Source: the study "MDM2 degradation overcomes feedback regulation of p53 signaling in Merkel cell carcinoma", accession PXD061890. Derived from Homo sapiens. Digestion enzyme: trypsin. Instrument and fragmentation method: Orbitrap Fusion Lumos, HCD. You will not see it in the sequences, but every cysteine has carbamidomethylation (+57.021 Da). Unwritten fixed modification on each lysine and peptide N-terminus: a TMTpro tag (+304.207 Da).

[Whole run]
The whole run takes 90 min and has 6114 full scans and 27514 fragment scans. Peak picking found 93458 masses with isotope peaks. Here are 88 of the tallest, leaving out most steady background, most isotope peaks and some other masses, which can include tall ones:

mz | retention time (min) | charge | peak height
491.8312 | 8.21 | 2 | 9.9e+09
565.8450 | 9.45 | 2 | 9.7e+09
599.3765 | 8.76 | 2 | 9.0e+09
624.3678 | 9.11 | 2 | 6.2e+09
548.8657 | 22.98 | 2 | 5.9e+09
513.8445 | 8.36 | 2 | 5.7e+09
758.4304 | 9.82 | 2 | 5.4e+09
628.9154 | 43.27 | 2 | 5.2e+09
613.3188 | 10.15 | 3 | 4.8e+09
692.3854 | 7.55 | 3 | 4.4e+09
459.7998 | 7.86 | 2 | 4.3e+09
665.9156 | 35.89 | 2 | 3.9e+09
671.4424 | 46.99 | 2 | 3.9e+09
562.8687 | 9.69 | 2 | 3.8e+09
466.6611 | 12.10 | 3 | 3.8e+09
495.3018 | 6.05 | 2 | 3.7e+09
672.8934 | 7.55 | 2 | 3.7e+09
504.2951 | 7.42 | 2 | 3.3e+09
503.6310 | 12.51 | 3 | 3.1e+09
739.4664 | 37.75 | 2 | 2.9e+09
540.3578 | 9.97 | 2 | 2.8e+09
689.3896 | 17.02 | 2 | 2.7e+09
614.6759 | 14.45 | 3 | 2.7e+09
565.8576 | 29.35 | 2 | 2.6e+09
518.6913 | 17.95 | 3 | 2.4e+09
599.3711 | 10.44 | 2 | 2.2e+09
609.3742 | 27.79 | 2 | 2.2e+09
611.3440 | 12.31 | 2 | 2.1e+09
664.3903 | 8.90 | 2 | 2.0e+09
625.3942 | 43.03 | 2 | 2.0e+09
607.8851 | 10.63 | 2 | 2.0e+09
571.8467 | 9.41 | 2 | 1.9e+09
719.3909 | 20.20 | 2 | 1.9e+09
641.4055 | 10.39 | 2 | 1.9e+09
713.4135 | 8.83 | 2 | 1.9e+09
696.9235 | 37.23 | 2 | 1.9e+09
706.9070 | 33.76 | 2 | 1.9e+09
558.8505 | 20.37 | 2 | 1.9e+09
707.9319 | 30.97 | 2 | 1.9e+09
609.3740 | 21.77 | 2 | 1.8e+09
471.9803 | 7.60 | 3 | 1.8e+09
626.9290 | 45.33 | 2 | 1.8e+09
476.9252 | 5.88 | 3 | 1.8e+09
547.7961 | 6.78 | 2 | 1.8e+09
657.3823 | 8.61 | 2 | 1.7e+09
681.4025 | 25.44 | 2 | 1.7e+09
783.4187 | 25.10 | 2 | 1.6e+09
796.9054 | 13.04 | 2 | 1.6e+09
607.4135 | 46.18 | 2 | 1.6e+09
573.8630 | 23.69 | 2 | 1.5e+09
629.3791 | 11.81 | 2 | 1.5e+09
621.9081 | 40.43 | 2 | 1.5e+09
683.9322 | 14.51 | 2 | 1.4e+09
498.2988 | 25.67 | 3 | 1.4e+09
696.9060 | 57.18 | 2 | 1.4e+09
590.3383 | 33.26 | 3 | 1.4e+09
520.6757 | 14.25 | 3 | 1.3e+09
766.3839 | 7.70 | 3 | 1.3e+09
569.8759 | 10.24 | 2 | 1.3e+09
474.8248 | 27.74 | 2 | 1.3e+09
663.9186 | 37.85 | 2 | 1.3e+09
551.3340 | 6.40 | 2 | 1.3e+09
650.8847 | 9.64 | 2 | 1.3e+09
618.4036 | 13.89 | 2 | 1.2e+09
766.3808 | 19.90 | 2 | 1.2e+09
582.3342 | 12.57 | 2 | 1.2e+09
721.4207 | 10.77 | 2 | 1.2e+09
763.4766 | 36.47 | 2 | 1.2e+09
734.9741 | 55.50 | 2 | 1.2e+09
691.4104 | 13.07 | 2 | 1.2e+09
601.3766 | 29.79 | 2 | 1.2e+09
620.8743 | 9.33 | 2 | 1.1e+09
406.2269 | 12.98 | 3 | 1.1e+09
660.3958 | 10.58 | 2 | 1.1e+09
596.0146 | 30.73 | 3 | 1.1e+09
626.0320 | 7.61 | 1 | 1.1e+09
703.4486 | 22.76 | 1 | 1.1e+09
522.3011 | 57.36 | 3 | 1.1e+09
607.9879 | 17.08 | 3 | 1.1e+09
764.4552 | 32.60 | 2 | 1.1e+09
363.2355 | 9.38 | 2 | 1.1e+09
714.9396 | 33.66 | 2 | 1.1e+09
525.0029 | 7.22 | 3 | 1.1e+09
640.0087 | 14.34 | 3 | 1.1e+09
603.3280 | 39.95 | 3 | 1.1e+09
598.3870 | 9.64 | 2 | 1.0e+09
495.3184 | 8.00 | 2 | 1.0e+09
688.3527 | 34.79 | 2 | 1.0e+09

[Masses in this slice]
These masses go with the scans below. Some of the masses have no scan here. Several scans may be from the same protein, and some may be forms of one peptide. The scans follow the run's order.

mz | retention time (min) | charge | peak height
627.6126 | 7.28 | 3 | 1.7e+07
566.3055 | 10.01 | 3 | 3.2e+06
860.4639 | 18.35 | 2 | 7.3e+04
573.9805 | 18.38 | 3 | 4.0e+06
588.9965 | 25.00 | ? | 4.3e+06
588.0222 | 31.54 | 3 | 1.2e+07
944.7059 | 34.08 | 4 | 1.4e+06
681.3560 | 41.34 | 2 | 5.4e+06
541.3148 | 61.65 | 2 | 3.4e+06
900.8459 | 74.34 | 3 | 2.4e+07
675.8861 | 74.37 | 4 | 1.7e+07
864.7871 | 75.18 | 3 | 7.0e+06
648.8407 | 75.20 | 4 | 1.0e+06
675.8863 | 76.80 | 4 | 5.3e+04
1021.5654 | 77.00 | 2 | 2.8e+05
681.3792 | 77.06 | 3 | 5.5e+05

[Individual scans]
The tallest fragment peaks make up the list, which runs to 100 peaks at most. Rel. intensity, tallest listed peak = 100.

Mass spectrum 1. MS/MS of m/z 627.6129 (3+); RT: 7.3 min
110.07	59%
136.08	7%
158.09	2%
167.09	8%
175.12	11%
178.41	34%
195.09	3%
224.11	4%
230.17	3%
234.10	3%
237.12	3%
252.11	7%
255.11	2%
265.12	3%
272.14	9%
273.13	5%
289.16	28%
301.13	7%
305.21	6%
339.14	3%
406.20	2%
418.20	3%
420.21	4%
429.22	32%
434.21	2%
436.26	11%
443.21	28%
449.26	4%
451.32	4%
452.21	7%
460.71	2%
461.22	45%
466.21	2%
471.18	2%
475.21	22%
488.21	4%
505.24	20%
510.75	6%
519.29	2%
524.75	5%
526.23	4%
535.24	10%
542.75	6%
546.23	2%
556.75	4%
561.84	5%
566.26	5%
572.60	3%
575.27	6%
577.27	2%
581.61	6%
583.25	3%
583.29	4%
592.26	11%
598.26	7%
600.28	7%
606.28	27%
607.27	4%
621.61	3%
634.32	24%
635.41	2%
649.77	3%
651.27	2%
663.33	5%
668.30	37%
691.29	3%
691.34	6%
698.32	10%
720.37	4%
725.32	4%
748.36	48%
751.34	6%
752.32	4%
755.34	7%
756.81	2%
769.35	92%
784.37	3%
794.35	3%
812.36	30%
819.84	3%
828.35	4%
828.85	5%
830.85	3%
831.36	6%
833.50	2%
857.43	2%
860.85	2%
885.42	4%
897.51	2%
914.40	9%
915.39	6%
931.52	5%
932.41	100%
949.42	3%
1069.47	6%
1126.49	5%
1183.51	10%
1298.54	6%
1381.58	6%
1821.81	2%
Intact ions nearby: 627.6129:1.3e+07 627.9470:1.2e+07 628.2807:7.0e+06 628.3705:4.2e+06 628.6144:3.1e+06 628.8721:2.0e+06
Labelled peaks:
* 110.07 = immonium H
* 136.08 = immonium Y
* 158.09 = y1-NH3
* 167.09 = internal GH-CO
* 175.12 = y1
* 195.09 = internal GH
* 237.12 = internal YT-CO
* 252.11 = internal GGH
* 265.12 = internal YT
* 272.14 = y2-NH3
* 273.13 = internal HY-CO
* 289.16 = y2
* 301.13 = internal HY
* 305.21 = cleaved tag
* 418.20 = y3
* 436.26 = b1
* 466.21 = b6-H2O²⁺
* 475.21 = b6²⁺
* 488.21 = y4-NH3
* 505.24 = y4
* 519.29 = b2-CH4SO
* 526.23 = y8-H2O²⁺
* 535.24 = y8²⁺
* 556.75 = b7²⁺
* 583.25 = y10-H2O²⁺
* 583.29 = b2
* 592.26 = y10²⁺
* 598.26 = b8-H2O²⁺
* 606.28 = parent-CH4SO³⁺
* 607.27 = b8²⁺
* 621.61 = parent-H2O³⁺
* 634.32 = b3-CH4SO
* 649.77 = y11²⁺
* 651.27 = y5-NH3
* 668.30 = y5
* 691.34 = b4-CH4SO
* 698.32 = b3
* 748.36 = b5-CH4SO
* 751.34 = y6-H2O
* 752.32 = y6-NH3
* 755.34 = b4
* 769.35 = y6
* 784.37 = a5
* 794.35 = b5-H2O
* 812.36 = b5
* 885.42 = b6-CH4SO
* 914.40 = y7-H2O
* 915.39 = y7-NH3
* 932.41 = y7
* 949.42 = b6
* 1069.47 = y8
* 1126.49 = y9
* 1183.51 = y10
* 1298.54 = y11
* 1381.58 = y12-CH4SO
Leading candidate: MM(ox)N(deam)GGHYTYSENR (very high)
Source protein: Parkinson disease protein 7 (PARK7, Q99497)

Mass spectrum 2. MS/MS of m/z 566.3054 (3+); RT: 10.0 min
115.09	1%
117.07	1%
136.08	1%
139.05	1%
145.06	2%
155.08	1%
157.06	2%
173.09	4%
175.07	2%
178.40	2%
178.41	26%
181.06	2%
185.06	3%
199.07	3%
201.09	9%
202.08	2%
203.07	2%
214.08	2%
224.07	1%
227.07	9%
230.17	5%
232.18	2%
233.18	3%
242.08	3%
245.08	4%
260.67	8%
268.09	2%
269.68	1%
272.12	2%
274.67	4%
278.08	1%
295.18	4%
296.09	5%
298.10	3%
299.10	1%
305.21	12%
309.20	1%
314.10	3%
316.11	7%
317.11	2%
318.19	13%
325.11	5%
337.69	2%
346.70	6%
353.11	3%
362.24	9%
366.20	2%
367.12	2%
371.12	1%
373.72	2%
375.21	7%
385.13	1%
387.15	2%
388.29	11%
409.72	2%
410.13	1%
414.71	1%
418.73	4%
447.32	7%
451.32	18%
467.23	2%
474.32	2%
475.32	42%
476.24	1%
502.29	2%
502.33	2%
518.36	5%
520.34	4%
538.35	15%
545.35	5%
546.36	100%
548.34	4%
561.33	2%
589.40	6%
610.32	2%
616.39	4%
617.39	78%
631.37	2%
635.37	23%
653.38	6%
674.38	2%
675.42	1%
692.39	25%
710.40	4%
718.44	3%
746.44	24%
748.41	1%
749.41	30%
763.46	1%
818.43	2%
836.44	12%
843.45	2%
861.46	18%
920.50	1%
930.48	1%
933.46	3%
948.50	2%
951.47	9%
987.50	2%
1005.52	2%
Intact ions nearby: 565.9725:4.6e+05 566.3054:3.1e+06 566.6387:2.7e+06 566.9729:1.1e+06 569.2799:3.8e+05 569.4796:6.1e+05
Labelled peaks:
* 117.07 = internal SG-CO
* 145.06 = internal SG
* 157.06 = internal D(-h2o)S-CO
* 173.09 = internal AE-CO
* 175.07 = internal DS-CO
* 185.06 = internal D(-h2o)S
* 201.09 = internal AE
* 202.08 = internal SGG
* 203.07 = internal DS
* 224.07 = internal GD(-h2o)S-H2O
* 227.07 = internal ED-H2O
* 242.08 = internal GD(-h2o)S
* 245.08 = internal ED
* 260.67 = y2-H2O²⁺
* 269.68 = y2²⁺
* 272.12 = internal AAE
* 298.10 = internal AED-H2O
* 299.10 = internal SGGD(-h2o)
* 305.21 = cleaved tag
* 316.11 = internal AED
* 317.11 = internal DSGG
* 318.19 = y3²⁺
* 337.69 = y4-H2O²⁺
* 346.70 = y4²⁺
* 362.24 = b1
* 366.20 = y5-H2O²⁺
* 375.21 = y5²⁺
* 387.15 = internal AAED
* 409.72 = y6-H2O²⁺
* 418.73 = y6²⁺
* 447.32 = a2
* 451.32 = y1
* 467.23 = y7-H2O²⁺
* 475.32 = b2
* 476.24 = y7²⁺
* 518.36 = a3
* 520.34 = y2-H2O
* 538.35 = y2
* 546.36 = b3
* 589.40 = a4
* 617.39 = b4
* 635.37 = y3
* 674.38 = y4-H2O
* 692.39 = y4
* 718.44 = a5
* 746.44 = b5
* 749.41 = y5
* 818.43 = y6-H2O
* 836.44 = y6
* 843.45 = b6-H2O
* 861.46 = b6
* 920.50 = a7
* 930.48 = b7-H2O
* 933.46 = y7-H2O
* 948.50 = b7
* 951.47 = y7
* 987.50 = b8-H2O
* 1005.52 = b8
Leading candidate: GLAAEDSGGD(-h2o)SK (moderate); alternatively GLAAEDSGGDS(-h2o)K (very low)
The doubt is over which residue is modified.
Source protein: N-alpha-acetyltransferase 10 (NAA10, P41227)

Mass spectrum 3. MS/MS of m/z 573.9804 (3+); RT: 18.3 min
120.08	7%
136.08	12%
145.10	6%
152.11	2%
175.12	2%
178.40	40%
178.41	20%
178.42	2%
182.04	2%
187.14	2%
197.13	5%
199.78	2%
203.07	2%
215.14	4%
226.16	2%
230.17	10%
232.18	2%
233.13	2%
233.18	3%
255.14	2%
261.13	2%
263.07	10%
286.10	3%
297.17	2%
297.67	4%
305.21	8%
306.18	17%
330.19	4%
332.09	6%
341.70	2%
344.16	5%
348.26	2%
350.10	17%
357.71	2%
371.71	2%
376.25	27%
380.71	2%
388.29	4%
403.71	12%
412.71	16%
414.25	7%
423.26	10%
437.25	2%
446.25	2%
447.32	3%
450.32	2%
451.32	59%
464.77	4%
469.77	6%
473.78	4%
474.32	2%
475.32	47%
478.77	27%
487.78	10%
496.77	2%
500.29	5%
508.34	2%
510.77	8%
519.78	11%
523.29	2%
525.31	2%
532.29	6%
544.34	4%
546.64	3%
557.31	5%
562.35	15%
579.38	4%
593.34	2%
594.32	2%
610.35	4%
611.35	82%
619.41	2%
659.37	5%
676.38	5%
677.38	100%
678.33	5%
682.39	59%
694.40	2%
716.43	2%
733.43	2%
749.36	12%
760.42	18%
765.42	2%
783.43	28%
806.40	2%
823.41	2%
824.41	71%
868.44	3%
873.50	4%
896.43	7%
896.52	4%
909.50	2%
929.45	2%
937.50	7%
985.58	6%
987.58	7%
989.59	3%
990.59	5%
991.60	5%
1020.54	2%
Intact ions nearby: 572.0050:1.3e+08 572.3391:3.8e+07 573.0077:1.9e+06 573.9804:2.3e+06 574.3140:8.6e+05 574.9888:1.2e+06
Labelled peaks:
* 187.14 = internal LT-CO
* 197.13 = internal LT-H2O
* 203.07 = internal SD
* 215.14 = internal LT
* 226.16 = y1²⁺
* 233.13 = internal M(ox)L-CO
* 261.13 = internal M(ox)L
* 263.07 = internal DM(ox)
* 297.67 = y2-NH3²⁺
* 305.21 = cleaved tag
* 306.18 = y2²⁺
* 332.09 = internal SDM(ox)-H2O
* 341.70 = y3²⁺
* 348.26 = a1
* 350.10 = internal SDM(ox)
* 376.25 = b1
* 447.32 = a2
* 451.32 = y1
* 475.32 = b2
* 544.34 = b3-H2O
* 562.35 = b3
* 593.34 = y2-H2O
* 594.32 = y2-NH3
* 611.35 = y2
* 659.37 = b4-H2O
* 677.38 = b4
* 682.39 = y3
* 760.42 = b5-CH4SO
* 765.42 = y4-H2O
* 783.43 = y4
* 806.40 = b5-H2O
* 824.41 = b5
* 873.50 = b6-CH4SO
* 896.52 = y5
* 909.50 = a6
* 937.50 = b6
* 1020.54 = b7-H2O
Leading candidate: AVSDM(ox)LTACK (very high)
Source protein: Talin-2 (TLN2, Q9Y4G6)

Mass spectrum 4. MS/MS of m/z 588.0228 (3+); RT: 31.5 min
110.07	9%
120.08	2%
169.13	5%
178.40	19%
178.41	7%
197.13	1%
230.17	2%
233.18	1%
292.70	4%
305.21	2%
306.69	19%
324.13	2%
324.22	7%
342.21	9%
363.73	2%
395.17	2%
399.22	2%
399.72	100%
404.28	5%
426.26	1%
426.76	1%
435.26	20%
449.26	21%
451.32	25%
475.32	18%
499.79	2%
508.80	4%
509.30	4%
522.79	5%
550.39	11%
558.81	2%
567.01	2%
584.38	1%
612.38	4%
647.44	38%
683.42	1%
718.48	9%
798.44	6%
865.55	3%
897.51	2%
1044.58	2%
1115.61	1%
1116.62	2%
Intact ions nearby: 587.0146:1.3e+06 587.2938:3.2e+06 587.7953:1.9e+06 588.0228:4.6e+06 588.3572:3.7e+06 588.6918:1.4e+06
Labelled peaks:
* 110.07 = immonium H
* 120.08 = immonium F
* 169.13 = internal PV-CO
* 197.13 = internal PV
* 305.21 = cleaved tag
* 306.69 = b3²⁺
* 324.13 = internal HAD
* 324.22 = y3²⁺
* 342.21 = b4²⁺
* 395.17 = internal AHAD
* 399.72 = b5²⁺
* 404.28 = b1
* 449.26 = b6²⁺
* 451.32 = y1
* 475.32 = b2
* 522.79 = b7²⁺
* 550.39 = y2
* 584.38 = a3
* 612.38 = b3
* 647.44 = y3
* 683.42 = b4
* 718.48 = y4
* 798.44 = b5
* 865.55 = y5
* 897.51 = b6
* 1044.58 = b7
* 1115.61 = b8
* 1116.62 = b8 M+1
Leading candidate: VAHADVFAPVK (very high)
Source protein: Chondroitin sulfate synthase 2 (CHPF, Q8IZ52)

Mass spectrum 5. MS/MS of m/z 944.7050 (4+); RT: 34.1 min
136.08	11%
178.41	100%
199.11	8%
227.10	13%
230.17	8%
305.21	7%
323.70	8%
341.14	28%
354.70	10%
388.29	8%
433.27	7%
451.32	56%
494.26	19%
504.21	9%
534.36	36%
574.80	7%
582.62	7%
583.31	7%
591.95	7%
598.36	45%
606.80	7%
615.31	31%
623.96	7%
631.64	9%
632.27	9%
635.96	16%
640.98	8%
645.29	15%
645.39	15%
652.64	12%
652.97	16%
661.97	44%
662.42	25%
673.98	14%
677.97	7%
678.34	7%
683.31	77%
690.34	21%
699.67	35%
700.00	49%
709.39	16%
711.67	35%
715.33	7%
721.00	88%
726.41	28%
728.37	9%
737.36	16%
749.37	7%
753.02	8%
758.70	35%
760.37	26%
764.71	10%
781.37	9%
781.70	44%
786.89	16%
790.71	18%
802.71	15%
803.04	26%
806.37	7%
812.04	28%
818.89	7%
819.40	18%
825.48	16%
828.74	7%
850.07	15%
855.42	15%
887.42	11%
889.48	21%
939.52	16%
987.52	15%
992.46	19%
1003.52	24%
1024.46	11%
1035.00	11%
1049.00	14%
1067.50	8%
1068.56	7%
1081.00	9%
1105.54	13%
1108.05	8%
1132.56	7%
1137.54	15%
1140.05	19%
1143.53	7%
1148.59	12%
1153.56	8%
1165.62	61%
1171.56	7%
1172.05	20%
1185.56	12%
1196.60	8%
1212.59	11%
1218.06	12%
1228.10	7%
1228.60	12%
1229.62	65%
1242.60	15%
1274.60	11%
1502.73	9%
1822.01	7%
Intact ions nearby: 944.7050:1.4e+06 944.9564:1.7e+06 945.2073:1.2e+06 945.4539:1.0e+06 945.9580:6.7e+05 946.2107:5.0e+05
Labelled peaks:
* 136.08 = immonium Y
* 305.21 = cleaved tag
* 323.70 = b3²⁺
* 341.14 = internal PEN
* 451.32 = y1
* 494.26 = b6²⁺
* 504.21 = internal PENY
* 534.36 = y2-CH4SO
* 583.31 = y7-CH4SO²⁺
* 591.95 = b12³⁺
* 598.36 = y2
* 606.80 = y7-NH3²⁺
* 615.31 = y7²⁺
* 632.27 = internal PENYQ
* 645.29 = b13³⁺
* 662.42 = y3-CH4SO
* 683.31 = b14³⁺
* 709.39 = y3-NH3
* 721.00 = b15³⁺
* 726.41 = y3
* 758.70 = b16³⁺
* 812.04 = b17³⁺
* 818.89 = b11²⁺
* 825.48 = y4-CH4SO
* 887.42 = b12²⁺
* 889.48 = y4
* 939.52 = y5-CH4SO
* 987.52 = b6
* 1003.52 = y5
* 1024.46 = b14²⁺
* 1068.56 = y6-CH4SO
* 1081.00 = b15²⁺
* 1132.56 = y6
* 1137.54 = b16²⁺
* 1165.62 = y7-CH4SO
* 1212.59 = y7-NH3
* 1229.62 = y7
* 1502.73 = y9
Leading candidate: NARPEDLM(diox)NMQHCNLLCLPENYQM(ox)K (low); alternatively NARPEDLMNM(diox)QHCNLLCLPENYQM(ox)K (very low)
The doubt is over which residue is modified.
Source protein: N-alpha-acetyltransferase 10 (NAA10, P41227)

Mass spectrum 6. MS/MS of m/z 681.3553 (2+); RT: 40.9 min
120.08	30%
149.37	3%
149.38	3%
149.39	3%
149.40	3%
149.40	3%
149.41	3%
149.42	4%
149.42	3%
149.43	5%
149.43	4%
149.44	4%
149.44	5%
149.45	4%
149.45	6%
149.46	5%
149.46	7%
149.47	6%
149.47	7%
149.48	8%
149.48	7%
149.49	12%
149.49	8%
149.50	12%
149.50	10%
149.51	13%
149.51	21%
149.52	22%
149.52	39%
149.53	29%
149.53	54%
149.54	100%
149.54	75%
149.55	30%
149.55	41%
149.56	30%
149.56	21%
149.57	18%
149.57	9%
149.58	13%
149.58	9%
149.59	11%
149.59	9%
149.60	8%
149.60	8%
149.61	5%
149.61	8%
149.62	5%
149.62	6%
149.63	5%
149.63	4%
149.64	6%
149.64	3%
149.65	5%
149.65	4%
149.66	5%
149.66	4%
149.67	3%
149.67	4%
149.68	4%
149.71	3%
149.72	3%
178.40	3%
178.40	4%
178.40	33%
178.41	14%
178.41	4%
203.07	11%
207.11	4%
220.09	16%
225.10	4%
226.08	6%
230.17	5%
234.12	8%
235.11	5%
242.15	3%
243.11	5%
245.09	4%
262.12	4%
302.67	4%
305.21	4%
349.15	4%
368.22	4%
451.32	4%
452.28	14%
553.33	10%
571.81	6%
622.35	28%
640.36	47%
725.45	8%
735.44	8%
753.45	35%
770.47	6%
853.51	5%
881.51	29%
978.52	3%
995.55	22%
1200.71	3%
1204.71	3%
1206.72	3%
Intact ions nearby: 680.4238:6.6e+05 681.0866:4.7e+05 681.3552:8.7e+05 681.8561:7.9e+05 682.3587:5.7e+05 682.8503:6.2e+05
Labelled peaks:
* 120.08 = immonium F
* 203.07 = y2-NH3
* 220.09 = y2
* 305.21 = cleaved tag
* 349.15 = y3-H2O
* 452.28 = b1
* 553.33 = b2
* 622.35 = b3-H2O
* 640.36 = b3
* 725.45 = a4
* 735.44 = b4-H2O
* 753.45 = b4
* 853.51 = a5
* 881.51 = b5
* 978.52 = b6-NH3
* 995.55 = b6
Leading candidate: FTSLQNFSN (very high)
Source protein: Cell division cycle protein 27 homolog (CDC27, P30260)

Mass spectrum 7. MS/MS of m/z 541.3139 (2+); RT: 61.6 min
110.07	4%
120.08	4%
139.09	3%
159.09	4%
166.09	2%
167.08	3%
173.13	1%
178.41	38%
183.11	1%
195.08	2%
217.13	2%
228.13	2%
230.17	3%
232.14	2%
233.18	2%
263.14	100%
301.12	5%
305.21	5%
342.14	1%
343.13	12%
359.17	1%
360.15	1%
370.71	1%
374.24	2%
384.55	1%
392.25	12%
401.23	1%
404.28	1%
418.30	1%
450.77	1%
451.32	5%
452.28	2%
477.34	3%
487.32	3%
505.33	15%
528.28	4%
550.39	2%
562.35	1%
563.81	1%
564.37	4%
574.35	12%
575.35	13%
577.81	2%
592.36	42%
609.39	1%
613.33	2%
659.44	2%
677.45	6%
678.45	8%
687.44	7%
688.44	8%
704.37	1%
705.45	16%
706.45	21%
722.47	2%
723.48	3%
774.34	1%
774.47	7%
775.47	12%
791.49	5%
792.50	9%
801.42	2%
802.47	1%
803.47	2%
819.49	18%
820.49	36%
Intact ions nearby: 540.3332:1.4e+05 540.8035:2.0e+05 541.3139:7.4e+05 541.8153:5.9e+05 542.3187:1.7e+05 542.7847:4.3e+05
Labelled peaks:
* 120.08 = immonium F
* 166.09 = y1
* 228.13 = internal LN
* 263.14 = y2
* 305.21 = cleaved tag
* 359.17 = y3-H2O
* 360.15 = y3-NH3
* 392.25 = b1
* 477.34 = a2
* 487.32 = b2-H2O
* 505.33 = b2
* 564.37 = a3
* 574.35 = b3-H2O
* 592.36 = b3
* 677.45 = a4
* 687.44 = b4-H2O
* 705.45 = b4
* 791.49 = a5
* 819.49 = b5
Leading candidate: SLSLNPF (very high)
Source protein: Cell division cycle protein 27 homolog (CDC27, P30260)

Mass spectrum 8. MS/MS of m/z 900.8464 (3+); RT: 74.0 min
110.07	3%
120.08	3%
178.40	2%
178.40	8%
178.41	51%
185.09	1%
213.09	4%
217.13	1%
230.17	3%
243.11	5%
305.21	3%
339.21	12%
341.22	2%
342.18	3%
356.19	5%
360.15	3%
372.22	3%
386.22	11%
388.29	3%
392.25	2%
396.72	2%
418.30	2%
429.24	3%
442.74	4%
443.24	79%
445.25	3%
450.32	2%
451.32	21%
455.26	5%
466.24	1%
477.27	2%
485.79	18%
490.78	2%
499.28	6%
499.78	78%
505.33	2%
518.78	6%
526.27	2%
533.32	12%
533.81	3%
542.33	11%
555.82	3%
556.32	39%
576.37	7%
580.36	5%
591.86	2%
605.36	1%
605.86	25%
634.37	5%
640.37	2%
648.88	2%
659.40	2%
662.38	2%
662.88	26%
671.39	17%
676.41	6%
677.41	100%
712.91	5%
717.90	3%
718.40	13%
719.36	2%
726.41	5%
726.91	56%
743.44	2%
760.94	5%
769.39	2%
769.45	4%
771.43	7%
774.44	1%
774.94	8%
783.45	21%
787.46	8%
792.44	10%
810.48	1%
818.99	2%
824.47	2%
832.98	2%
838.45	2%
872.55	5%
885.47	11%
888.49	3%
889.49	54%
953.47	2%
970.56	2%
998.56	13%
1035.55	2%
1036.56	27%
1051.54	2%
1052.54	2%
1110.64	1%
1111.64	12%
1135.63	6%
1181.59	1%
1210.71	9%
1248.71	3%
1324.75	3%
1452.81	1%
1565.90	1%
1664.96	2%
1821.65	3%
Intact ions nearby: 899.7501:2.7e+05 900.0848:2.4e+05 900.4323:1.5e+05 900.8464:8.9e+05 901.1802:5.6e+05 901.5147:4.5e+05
Labelled peaks:
* 110.07 = immonium H
* 120.08 = immonium F
* 185.09 = internal PD-CO
* 213.09 = internal PD
* 243.11 = internal NQ
* 305.21 = cleaved tag
* 339.21 = y3²⁺
* 341.22 = internal NII
* 342.18 = internal VNQ
* 356.19 = internal NQL
* 360.15 = internal FPD
* 386.22 = b4²⁺
* 396.72 = y4²⁺
* 418.30 = b1
* 443.24 = b5²⁺
* 445.25 = y5²⁺
* 451.32 = y1
* 455.26 = internal IVNQ
* 466.24 = internal THNI
* 490.78 = b6-H2O²⁺
* 499.78 = b6²⁺
* 505.33 = a2
* 518.78 = y6²⁺
* 533.32 = b2
* 556.32 = b7²⁺
* 580.36 = y2
* 605.86 = b8²⁺
* 634.37 = b3
* 659.40 = y3-H2O
* 662.88 = b9²⁺
* 677.41 = y3
* 717.90 = b10-H2O²⁺
* 718.40 = b10-NH3²⁺
* 726.91 = b10²⁺
* 743.44 = a4
* 771.43 = b4
* 774.94 = b11-NH3²⁺
* 783.45 = b11²⁺
* 792.44 = y4
* 824.47 = b12-NH3²⁺
* 832.98 = b12²⁺
* 885.47 = b5
* 889.49 = y5
* 970.56 = a6
* 998.56 = b6
* 1036.56 = y6
* 1111.64 = b7
* 1135.63 = y7
* 1210.71 = b8
* 1248.71 = y8
* 1324.75 = b9
* 1452.81 = b10
* 1565.90 = b11
* 1664.96 = b12
Leading candidate: IDTHNIIVNQLVFPDPEK (very high)
Source protein: ATPase GET3 (GET3, O43681)

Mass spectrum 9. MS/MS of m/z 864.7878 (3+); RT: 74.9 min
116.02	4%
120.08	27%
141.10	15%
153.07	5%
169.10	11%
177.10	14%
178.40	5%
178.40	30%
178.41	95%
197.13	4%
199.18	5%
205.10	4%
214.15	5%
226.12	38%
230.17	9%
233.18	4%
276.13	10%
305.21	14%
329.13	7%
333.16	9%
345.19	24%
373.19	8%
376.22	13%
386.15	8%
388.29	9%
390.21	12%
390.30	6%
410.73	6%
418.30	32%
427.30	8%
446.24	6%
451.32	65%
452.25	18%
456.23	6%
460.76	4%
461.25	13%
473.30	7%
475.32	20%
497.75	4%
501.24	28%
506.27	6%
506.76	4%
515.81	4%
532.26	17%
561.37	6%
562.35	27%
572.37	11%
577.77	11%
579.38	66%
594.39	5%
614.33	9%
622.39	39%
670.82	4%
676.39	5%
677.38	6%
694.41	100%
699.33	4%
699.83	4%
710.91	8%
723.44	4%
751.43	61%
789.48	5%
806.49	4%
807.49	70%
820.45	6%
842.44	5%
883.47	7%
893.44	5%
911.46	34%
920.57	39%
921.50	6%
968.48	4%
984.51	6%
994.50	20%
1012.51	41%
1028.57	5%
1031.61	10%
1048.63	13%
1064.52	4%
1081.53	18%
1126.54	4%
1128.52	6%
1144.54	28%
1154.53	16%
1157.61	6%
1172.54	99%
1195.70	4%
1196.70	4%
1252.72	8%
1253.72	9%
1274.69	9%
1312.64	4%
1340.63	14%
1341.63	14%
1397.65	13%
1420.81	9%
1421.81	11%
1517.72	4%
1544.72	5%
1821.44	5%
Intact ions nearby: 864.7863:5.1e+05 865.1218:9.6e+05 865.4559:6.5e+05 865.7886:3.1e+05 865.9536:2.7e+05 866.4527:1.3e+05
Labelled peaks:
* 120.08 = immonium F
* 141.10 = internal PA-CO
* 169.10 = internal PA
* 177.10 = internal GF-CO
* 205.10 = internal GF
* 226.12 = internal PAG
* 276.13 = internal FQ
* 305.21 = cleaved tag
* 329.13 = internal CPA
* 333.16 = internal GFQ
* 373.19 = internal PAGF
* 386.15 = internal CPAG
* 390.30 = a1
* 418.30 = b1
* 446.24 = internal GFQL
* 451.32 = y1
* 475.32 = b2
* 501.24 = internal PAGFQ
* 515.81 = y6-H2O²⁺
* 561.37 = y2-H2O
* 562.35 = y2-NH3
* 579.38 = y2
* 594.39 = a3
* 614.33 = internal PAGFQL
* 622.39 = b3
* 676.39 = y3-H2O
* 677.38 = y3-NH3
* 694.41 = y3
* 710.91 = y10²⁺
* 723.44 = a4
* 751.43 = b4
* 789.48 = y4-H2O
* 807.49 = y4
* 883.47 = a5
* 911.46 = b5
* 920.57 = y5
* 984.51 = a6
* 994.50 = b6-H2O
* 1012.51 = b6
* 1031.61 = y6-NH3
* 1048.63 = y6
* 1144.54 = a7
* 1154.53 = b7-H2O
* 1172.54 = b7
* 1195.70 = y7
* 1196.70 = y7 M+1
* 1252.72 = y8
* 1253.72 = y8 M+1
* 1312.64 = a9
* 1340.63 = b9
* 1341.63 = b9 M+1
* 1397.65 = b10
* 1420.81 = y10
* 1421.81 = y10 M+1
* 1544.72 = b11
Leading candidate: IGFECTCPAGFQLLDQK (very high)
Source protein: Low-density lipoprotein receptor-related protein 8 (LRP8, Q14114)

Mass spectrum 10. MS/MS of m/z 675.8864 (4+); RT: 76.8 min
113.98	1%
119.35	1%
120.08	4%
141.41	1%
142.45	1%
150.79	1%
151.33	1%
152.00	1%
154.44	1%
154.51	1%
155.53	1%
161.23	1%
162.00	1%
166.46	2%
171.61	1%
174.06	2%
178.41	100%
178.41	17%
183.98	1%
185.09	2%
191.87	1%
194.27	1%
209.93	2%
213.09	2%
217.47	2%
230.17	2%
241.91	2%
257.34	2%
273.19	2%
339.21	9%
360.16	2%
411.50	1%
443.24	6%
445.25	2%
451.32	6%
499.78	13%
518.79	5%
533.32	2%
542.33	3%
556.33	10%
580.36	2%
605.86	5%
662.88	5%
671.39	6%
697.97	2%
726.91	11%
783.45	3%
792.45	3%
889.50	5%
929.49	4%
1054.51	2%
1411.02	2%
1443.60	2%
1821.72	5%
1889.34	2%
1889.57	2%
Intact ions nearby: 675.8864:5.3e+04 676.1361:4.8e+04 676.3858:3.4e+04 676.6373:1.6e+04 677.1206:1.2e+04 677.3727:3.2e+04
Same neutral mass as scan 8, at another charge, but 3 min later. The peaks in common include that scan's b11²⁺, y1, y2, y3²⁺, y4, y5, y5²⁺ and y6²⁺.
Labelled peaks:
* 120.08 = immonium F
* 339.21 = y3²⁺
* 360.16 = internal FPD
* 443.24 = b5²⁺
* 445.25 = y5²⁺
* 451.32 = y1
* 499.78 = b6²⁺
* 518.79 = y6²⁺
* 533.32 = b2
* 556.33 = b7²⁺
* 580.36 = y2
* 605.86 = b8²⁺
* 662.88 = b9²⁺
* 726.91 = b10²⁺
* 783.45 = b11²⁺
* 792.45 = y4
* 889.50 = y5
Leading candidate: IDTHNIIVNQLVFPDPEK (very high)
Source protein: ATPase GET3 (GET3, O43681)

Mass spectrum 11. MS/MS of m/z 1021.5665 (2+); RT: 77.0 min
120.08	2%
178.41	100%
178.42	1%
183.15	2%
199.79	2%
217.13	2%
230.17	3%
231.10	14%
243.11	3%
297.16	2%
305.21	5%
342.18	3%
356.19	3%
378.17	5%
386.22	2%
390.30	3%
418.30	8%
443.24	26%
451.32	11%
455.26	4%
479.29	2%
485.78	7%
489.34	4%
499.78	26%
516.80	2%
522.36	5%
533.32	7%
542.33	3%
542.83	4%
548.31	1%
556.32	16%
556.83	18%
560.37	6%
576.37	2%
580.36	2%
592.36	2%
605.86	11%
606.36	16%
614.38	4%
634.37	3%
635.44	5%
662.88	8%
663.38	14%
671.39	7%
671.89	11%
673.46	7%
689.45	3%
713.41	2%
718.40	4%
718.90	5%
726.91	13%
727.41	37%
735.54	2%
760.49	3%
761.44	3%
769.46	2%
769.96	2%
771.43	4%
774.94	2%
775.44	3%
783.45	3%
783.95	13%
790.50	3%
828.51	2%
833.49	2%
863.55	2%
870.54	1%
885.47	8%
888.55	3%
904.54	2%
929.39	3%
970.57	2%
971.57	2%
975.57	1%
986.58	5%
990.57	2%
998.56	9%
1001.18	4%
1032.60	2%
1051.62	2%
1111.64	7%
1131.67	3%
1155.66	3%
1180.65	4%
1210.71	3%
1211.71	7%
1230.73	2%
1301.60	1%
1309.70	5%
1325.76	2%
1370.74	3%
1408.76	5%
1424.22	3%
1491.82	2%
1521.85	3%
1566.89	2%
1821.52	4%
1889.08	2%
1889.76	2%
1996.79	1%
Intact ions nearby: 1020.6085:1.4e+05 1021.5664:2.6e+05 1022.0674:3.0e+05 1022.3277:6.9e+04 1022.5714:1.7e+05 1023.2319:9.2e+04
Relative to scan 10, this peptide measures about 658.40 Da lighter. Shared peaks include scan 10's b2, b7²⁺, b8²⁺, b9²⁺, b10²⁺ and b11²⁺. Shifted by that mass: scan 10's y5 to 231.10 (y2 here).
Labelled peaks:
* 120.08 = immonium F
* 231.10 = y2
* 305.21 = cleaved tag
* 342.18 = internal VNQ
* 356.19 = internal NQL
* 378.17 = y3
* 390.30 = a1
* 418.30 = b1
* 455.26 = internal IVNQ
* 533.32 = b2
* 556.32 = b7²⁺
* 556.83 = b7²⁺ M+1
* 605.86 = b8²⁺
* 606.36 = b8²⁺ M+1
* 634.37 = b3
* 662.88 = b9²⁺
* 718.40 = b10-NH3²⁺
* 718.90 = b10-NH3²⁺ M+1
* 726.91 = b10²⁺
* 771.43 = b4
* 774.94 = b11-NH3²⁺
* 775.44 = b11-NH3²⁺ M+1
* 783.45 = b11²⁺
* 885.47 = b5
* 970.57 = a6
* 971.57 = a6 M+1
* 998.56 = b6
* 1111.64 = b7
* 1210.71 = b8
* 1408.76 = y12
Leading candidate: IDTHNIIVNQLVFPD (very high)
Source protein: ATPase GET3 (GET3, O43681)

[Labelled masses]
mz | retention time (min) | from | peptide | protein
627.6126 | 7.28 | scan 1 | MM(ox)N(deam)GGHYTYSENR | PARK7
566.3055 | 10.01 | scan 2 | GLAAEDSGGD(-h2o)SK (site uncertain) | NAA10
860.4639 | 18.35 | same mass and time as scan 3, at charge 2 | AVSDM(ox)LTACK | TLN2
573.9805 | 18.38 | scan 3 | AVSDM(ox)LTACK | TLN2
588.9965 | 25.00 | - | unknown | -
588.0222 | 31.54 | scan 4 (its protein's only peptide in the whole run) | VAHADVFAPVK | CHPF (rests on one peptide)
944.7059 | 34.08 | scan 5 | NARPEDLM(diox)NMQHCNLLCLPENYQM(ox)K (site uncertain) | NAA10
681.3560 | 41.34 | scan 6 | FTSLQNFSN | CDC27
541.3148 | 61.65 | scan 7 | SLSLNPF | CDC27
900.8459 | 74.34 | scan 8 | IDTHNIIVNQLVFPDPEK | GET3
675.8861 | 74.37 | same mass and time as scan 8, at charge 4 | IDTHNIIVNQLVFPDPEK | GET3
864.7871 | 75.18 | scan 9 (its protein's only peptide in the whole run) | IGFECTCPAGFQLLDQK | LRP8 (rests on one peptide)
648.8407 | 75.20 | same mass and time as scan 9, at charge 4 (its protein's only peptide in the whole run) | IGFECTCPAGFQLLDQK | LRP8 (rests on one peptide)
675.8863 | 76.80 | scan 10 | IDTHNIIVNQLVFPDPEK | GET3
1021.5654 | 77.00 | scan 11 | IDTHNIIVNQLVFPD | GET3
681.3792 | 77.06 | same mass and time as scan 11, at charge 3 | IDTHNIIVNQLVFPD | GET3

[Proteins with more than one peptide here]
- Scans 2 and 5: 2 peptides of N-alpha-acetyltransferase 10 (NAA10, P41227). These scans cover residues 5-29 and 199-210 of its 235 residues.
- Scans 6 and 7: 2 peptides of Cell division cycle protein 27 homolog (CDC27, P30260). These scans cover residues 141-147 and 170-178 of its 824 residues.
- Scans 8, 10 and 11: 2 peptides of ATPase GET3 (GET3, O43681). These scans cover residues 270-287 of its 348 residues.